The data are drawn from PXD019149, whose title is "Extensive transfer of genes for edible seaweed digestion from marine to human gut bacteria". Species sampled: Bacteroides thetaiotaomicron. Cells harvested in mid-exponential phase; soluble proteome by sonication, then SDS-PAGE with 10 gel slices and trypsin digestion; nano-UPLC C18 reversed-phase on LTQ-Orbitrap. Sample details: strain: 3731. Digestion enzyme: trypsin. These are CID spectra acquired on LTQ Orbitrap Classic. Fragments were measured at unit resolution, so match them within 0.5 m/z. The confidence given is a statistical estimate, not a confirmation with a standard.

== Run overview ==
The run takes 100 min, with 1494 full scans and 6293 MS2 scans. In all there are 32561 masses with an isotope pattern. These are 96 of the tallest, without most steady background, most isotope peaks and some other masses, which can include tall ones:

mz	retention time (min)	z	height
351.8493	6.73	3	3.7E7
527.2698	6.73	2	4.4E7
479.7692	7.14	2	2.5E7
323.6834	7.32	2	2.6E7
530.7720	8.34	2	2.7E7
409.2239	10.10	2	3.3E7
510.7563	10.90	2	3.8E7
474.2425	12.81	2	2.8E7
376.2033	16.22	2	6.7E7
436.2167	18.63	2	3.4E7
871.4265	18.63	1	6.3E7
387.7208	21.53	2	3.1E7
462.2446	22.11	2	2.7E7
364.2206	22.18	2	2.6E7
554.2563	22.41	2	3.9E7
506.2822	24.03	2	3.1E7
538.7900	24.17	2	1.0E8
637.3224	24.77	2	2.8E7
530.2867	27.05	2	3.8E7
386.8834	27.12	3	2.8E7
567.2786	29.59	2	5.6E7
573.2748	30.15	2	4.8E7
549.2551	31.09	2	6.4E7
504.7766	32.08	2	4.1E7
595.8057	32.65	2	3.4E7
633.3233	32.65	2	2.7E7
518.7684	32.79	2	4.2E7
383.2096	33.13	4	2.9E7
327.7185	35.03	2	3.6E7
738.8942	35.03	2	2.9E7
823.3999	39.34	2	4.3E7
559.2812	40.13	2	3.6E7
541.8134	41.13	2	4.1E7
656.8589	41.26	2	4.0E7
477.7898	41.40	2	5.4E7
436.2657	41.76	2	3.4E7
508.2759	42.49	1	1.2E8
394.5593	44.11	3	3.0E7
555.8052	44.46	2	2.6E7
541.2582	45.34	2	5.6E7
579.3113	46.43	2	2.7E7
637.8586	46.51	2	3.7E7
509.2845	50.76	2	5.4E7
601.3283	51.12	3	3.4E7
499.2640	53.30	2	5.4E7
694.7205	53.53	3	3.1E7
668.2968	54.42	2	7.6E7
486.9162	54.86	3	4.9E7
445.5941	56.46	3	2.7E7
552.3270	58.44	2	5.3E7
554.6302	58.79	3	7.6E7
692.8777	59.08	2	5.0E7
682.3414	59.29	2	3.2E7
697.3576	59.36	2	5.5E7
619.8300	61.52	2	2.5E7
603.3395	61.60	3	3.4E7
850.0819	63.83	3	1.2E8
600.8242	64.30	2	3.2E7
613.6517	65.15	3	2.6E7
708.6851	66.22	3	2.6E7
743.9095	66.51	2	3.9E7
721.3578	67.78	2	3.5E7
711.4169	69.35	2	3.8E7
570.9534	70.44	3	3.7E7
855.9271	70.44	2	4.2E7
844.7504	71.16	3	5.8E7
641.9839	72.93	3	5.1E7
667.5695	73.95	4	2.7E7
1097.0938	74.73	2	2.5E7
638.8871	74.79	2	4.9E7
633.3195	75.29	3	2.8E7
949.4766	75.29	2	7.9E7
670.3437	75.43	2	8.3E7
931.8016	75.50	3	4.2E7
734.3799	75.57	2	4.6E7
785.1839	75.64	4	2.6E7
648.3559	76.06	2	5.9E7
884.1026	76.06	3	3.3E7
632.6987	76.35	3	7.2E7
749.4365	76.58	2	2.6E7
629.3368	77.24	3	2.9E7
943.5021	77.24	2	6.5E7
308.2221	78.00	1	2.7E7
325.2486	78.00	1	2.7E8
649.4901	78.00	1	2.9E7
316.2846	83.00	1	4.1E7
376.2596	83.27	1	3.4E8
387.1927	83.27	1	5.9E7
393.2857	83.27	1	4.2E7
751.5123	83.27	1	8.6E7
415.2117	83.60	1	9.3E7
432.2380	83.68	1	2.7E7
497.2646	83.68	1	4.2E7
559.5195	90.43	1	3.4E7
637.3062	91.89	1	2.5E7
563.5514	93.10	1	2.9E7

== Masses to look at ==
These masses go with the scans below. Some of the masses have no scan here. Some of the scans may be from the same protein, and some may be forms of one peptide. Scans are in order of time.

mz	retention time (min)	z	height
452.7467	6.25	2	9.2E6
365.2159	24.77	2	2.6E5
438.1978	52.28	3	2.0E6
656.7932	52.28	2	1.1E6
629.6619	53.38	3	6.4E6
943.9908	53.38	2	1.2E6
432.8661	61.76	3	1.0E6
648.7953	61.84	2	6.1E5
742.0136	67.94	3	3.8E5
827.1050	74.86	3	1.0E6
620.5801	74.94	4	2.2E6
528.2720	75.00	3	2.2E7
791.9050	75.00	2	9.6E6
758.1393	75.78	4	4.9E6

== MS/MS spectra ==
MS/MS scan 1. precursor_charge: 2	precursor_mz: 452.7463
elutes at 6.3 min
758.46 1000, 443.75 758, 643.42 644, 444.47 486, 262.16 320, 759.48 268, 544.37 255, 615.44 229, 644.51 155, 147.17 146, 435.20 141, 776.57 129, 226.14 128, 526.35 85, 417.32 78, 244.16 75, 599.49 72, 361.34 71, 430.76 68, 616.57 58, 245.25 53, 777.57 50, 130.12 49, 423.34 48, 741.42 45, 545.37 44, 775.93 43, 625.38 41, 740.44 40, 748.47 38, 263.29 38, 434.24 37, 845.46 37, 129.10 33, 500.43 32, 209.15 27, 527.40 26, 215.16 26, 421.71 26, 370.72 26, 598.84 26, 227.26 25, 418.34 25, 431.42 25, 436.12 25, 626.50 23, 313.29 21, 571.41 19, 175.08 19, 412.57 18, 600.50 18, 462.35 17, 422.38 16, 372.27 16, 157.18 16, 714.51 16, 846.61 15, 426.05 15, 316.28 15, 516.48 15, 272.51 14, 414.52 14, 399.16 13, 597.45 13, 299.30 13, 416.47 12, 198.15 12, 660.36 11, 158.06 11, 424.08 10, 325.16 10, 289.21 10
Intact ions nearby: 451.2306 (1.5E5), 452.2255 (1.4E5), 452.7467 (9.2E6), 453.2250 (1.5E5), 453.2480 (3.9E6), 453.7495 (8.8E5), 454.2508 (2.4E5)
Interpreted peaks:
147.17 y1+
262.16 y2+
361.34 y3+
748.47 y8+
544.37 b6+
643.42 b7+
758.46 b8+
130.12 y1-NH3+
244.16 y2-H2O+
526.35 b6-H2O+
625.38 b7-H2O+
740.44 b8-H2O+
741.42 b8-NH3+
615.44 a7+
443.75 precursor-H2O++
545.37 b6+ M+1
644.51 b7+ M+1
759.48 b8+ M+1
Candidate peptides:
- RGGTATVDK: 0.99
From: Ferritin (KHY35_08085, A0A943DPC8)

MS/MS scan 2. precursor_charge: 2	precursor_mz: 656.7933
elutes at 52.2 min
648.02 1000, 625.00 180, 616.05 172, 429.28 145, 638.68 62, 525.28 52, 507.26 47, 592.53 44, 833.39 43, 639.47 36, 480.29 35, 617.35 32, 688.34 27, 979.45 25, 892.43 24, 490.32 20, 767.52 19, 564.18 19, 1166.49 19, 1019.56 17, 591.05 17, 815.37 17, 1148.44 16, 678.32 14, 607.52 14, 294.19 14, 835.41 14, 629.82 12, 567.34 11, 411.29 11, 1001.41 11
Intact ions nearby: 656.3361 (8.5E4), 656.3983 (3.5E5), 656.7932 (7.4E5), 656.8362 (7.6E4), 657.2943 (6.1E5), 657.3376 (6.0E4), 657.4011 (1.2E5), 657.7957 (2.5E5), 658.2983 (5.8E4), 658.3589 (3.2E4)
Interpreted peaks:
294.19 y2+
480.29 y3+
617.35 y4+
688.34 y5+
892.43 y7+
979.45 y8+
490.32 y8++
592.53 y10++
833.39 b8+
678.32 b7-H2O+
815.37 b8-H2O+
1001.41 b9-H2O+
1148.44 b10-H2O+
648.02 precursor-H2O++
Candidate peptides:
- EGFSGFAHWM(+15.99)K: 0.99
From: Ferritin (KHY35_08085, A0A943DPC8)

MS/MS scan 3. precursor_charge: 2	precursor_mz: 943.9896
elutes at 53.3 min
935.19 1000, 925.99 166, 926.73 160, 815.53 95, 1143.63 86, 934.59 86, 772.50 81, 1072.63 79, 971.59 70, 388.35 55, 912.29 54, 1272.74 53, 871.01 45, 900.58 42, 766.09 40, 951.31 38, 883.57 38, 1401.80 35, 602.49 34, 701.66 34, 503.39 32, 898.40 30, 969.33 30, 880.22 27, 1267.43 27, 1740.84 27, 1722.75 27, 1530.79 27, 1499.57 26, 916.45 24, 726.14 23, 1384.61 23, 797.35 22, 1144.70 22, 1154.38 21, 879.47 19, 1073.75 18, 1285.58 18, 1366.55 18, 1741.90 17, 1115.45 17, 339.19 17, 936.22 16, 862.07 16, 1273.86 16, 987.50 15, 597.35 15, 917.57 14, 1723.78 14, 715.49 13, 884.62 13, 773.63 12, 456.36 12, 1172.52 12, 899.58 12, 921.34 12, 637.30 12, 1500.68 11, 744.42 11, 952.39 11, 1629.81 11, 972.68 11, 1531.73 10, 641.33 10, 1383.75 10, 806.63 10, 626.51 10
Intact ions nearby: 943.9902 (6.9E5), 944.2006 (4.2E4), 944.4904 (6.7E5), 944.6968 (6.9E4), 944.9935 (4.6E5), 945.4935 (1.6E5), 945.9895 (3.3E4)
Interpreted peaks:
388.35 y3+
503.39 y4+
602.49 y5+
715.49 y6+
772.50 y7+
900.58 y8+
971.59 y9+
1072.63 y10+
1143.63 y11+
1272.74 y12+
1401.80 y13+
701.66 y13++
1530.79 y14+
766.09 y14++
916.45 b8+
987.50 b9+
1172.52 b11+
1285.58 b12+
1384.61 b13+
1499.57 b14+
883.57 y8-NH3+
797.35 b7-H2O+
898.40 b8-H2O+
969.33 b9-H2O+
1154.38 b11-H2O+
1722.75 b16-H2O+
815.53 y15++ or b7+
935.19 precursor-H2O++
773.63 y7+ M+1
884.62 y8-NH3+ M+1
899.58 b8-H2O+ M+1
917.57 b8+ M+1
972.68 y9+ M+1
1073.75 y10+ M+1
1144.70 y11+ M+1
1273.86 y12+ M+1
1500.68 b14+ M+1
1531.73 y14+ M+1
Candidate peptides:
- EQVEEEATAQGIVDKIK: 0.99
From: Ferritin (KHY35_08085, A0A943DPC8)

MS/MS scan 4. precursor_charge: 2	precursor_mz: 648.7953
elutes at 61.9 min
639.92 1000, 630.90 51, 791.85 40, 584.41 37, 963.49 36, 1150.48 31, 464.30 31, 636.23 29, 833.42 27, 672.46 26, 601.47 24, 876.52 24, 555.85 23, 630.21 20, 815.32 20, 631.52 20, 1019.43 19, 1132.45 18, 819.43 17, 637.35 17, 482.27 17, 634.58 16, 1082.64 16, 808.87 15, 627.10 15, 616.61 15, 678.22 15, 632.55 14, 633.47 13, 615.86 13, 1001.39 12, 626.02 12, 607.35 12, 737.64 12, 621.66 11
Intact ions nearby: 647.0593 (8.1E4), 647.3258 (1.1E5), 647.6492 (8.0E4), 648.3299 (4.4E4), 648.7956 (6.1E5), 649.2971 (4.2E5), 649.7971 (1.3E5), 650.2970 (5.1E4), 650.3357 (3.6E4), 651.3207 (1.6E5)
Against scan 2, this peptide measures about 16.00 Da lighter. The peaks in common include that scan's b8+. Moved by the same mass: scan 2's y3+ to 464.30, y4+ to 601.47, y5+ to 672.46, y7+ to 876.52, y8+ to 963.49.
Interpreted peaks:
464.30 y3+
601.47 y4+
672.46 y5+
876.52 y7+
963.49 y8+
555.85 y9++
833.42 b8+
639.92 precursor-H2O++
Candidate peptides:
- EGFSGFAHWMK: 0.99
From: Ferritin (KHY35_08085, A0A943DPC8)

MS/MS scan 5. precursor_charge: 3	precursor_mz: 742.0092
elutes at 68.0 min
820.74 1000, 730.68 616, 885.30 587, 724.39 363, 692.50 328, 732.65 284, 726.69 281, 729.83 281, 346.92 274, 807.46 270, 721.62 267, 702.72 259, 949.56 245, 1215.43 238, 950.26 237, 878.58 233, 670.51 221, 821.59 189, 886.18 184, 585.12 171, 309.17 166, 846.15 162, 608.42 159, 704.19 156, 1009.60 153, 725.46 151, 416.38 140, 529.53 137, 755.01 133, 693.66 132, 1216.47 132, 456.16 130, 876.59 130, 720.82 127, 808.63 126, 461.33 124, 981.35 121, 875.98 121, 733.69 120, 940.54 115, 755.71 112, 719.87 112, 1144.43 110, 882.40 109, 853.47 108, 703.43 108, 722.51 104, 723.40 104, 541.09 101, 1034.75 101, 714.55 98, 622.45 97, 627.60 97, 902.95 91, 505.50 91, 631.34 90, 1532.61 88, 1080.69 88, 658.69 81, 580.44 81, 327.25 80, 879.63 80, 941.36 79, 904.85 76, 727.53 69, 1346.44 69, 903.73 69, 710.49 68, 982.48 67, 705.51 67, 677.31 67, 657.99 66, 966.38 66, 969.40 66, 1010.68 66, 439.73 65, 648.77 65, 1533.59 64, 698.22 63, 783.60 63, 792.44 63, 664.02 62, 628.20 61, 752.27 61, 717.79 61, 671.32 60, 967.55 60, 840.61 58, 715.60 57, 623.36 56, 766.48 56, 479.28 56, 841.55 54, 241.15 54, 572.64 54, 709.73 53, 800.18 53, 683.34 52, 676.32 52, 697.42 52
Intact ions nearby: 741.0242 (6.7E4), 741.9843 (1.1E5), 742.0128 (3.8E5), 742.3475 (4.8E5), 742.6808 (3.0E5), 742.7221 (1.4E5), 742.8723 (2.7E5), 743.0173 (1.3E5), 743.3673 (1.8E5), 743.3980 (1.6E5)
Interpreted peaks:
416.38 y3+
529.53 y4+
692.50 y5+
346.92 y5++
807.46 y6+
878.58 y7+
439.73 y7++
1009.60 y8+
505.50 y8++
1080.69 y9+
541.09 y9++
622.45 y10++
657.99 y11++
726.69 y12++
755.01 y13++
820.74 y14++
885.30 y15++
949.56 y16++
327.25 b3+
456.16 b4+
585.12 b5+
981.35 b9+
1144.43 b10+
572.64 b10++
1215.43 b11+
608.42 b11++
1346.44 b12+
1532.61 b14+
904.85 b16++
309.17 b3-H2O+
698.22 b6-H2O+
693.66 y5+ M+1
808.63 y6+ M+1
879.63 y7+ M+1
982.48 b9+ M+1
1010.68 y8+ M+1
1216.47 b11+ M+1
1533.59 b14+ M+1
Candidate peptides:
- (-17.03)-QSQEEMGHAYAMADYIIKR: 0.99
From: Ferritin (KHY35_08085, A0A943DPC8)

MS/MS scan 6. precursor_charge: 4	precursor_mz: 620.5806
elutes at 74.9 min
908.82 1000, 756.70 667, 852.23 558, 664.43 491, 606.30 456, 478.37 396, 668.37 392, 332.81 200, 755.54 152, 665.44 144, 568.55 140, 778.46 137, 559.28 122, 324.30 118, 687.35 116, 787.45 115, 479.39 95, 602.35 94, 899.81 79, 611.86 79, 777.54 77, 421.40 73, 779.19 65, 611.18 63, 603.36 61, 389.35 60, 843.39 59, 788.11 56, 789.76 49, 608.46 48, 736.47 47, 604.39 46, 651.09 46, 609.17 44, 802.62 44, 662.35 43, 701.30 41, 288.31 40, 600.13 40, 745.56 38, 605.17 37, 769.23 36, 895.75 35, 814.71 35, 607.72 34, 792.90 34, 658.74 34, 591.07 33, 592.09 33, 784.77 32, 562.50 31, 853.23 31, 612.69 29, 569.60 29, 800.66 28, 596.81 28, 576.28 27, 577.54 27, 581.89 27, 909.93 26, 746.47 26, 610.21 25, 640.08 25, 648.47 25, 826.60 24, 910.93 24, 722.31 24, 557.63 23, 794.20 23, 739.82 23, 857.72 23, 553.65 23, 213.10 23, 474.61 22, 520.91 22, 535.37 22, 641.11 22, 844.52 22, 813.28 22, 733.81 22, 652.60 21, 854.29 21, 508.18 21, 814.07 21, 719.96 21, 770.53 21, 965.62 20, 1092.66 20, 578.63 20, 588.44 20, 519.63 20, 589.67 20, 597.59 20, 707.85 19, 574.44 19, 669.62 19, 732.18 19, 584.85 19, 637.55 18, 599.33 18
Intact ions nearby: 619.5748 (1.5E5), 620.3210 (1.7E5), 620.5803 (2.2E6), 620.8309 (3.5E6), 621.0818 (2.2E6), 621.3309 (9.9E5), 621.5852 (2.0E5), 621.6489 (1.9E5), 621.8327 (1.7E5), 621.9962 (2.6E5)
Interpreted peaks:
421.40 y3+
478.37 y4+
664.43 y5+
332.81 y5++
777.54 y6+
756.70 y20+++
778.46 b15++
852.23 b16++
568.55 b16+++
908.82 b17++
668.37 b18+++
687.35 b19+++
606.30 b12++ or b17+++
479.39 y4+ M+1
665.44 y5+ M+1
Candidate peptides:
- LVDVAAAEKDKATQDFLWGFVR: 0.99
From: Ferritin (KHY35_08085, A0A943DPC8)

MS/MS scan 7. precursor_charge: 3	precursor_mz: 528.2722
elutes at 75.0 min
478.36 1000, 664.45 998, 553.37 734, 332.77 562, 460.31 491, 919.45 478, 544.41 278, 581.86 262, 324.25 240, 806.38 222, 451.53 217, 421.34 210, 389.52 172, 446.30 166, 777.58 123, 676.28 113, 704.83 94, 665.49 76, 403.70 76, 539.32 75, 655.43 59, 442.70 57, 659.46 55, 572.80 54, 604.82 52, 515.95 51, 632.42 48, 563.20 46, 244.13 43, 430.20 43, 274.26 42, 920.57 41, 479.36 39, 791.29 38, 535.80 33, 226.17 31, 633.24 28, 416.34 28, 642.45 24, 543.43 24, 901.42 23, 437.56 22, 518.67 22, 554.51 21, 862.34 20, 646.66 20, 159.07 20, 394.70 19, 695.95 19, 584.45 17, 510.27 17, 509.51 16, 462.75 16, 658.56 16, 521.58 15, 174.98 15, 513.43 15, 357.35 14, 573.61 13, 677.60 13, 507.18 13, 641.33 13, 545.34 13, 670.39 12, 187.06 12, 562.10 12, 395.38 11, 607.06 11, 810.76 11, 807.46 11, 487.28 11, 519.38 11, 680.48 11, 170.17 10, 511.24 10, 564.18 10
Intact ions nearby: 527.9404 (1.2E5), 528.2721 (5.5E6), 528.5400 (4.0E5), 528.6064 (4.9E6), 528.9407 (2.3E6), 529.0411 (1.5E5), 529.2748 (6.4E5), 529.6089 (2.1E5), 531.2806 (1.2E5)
Compared with scan 6, the neutral mass is about 896.50 Da lighter. Recurring here: that scan's y3+, y4+, y5+, y5++ and y6+. Shifted by that mass, divided by the ion's charge: scan 6's b16++ to 403.70 (b7++ here).
Interpreted peaks:
274.26 y2+
421.34 y3+
478.36 y4+
664.45 y5+
332.77 y5++
777.58 y6+
389.52 y6++
244.13 b2+
416.34 b4+
544.41 b5+
659.46 b6+
806.38 b7+
403.70 b7++
919.45 b8+
553.37 b9++
581.86 b10++
655.43 b11++
704.83 b12++
226.17 b2-H2O+
451.53 b8-H2O++
460.31 b8++ or y4-H2O+
479.36 y4+ M+1
545.34 b5+ M+1
665.49 y5+ M+1
807.46 b7+ M+1
920.57 b8+ M+1
Candidate peptides:
- DKATQDFLWGFVR: 0.99
From: Ferritin (KHY35_08085, A0A943DPC8)

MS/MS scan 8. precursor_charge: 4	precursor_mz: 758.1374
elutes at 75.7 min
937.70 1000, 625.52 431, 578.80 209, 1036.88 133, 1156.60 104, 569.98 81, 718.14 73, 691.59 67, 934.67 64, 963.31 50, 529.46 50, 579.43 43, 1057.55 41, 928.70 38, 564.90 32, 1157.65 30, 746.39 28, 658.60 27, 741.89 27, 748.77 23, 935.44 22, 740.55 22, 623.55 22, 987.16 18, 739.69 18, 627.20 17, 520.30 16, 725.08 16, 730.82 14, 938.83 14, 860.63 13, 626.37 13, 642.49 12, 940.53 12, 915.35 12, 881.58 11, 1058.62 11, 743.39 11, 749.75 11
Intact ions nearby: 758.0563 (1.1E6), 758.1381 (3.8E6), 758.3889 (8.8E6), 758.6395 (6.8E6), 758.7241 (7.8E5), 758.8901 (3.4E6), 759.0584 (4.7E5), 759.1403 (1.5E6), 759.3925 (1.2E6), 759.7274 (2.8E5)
Interpreted peaks:
937.70 y16++
625.52 y16+++
1036.88 y18++
691.59 y18+++
1057.55 b11+
1156.60 b12+
578.80 b12++
569.98 b12-H2O++
1058.62 b11+ M+1
1157.65 b12+ M+1
Candidate peptides:
- GGTATVDKIDVVPN(+0.98)GWGTPLEVFEHVYK: 0.70
From: Ferritin (KHY35_08085, A0A943DPC8), if the peptide is right

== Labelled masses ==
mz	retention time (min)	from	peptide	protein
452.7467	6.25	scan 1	RGGTATVDK	Ferritin (A0A943DPC8)
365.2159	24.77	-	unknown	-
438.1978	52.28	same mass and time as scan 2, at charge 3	EGFSGFAHWM(+15.99)K	Ferritin (A0A943DPC8)
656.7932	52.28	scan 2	EGFSGFAHWM(+15.99)K	Ferritin (A0A943DPC8)
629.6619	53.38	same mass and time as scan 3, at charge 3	EQVEEEATAQGIVDKIK	Ferritin (A0A943DPC8)
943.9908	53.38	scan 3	EQVEEEATAQGIVDKIK	Ferritin (A0A943DPC8)
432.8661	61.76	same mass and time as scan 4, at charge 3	EGFSGFAHWMK	Ferritin (A0A943DPC8)
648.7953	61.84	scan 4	EGFSGFAHWMK	Ferritin (A0A943DPC8)
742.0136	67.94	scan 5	(-17.03)-QSQEEMGHAYAMADYIIKR	Ferritin (A0A943DPC8)
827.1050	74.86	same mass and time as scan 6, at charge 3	LVDVAAAEKDKATQDFLWGFVR	Ferritin (A0A943DPC8)
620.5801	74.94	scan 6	LVDVAAAEKDKATQDFLWGFVR	Ferritin (A0A943DPC8)
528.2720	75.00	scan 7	DKATQDFLWGFVR	Ferritin (A0A943DPC8)
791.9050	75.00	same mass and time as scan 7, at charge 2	DKATQDFLWGFVR	Ferritin (A0A943DPC8)
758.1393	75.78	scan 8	GGTATVDKIDVVPN(+0.98)GWGTPLEVFEHVYK (uncertain)	Ferritin (A0A943DPC8), if the peptide is right

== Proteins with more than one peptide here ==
- Scans 1, 2, 3, 4, 5, 6 and 7: 6 peptides of Ferritin (KHY35_08085, A0A943DPC8). These scans cover residues 34-44, 46-72 and 104-142 of its 159 residues. Scan 8 may belong here too.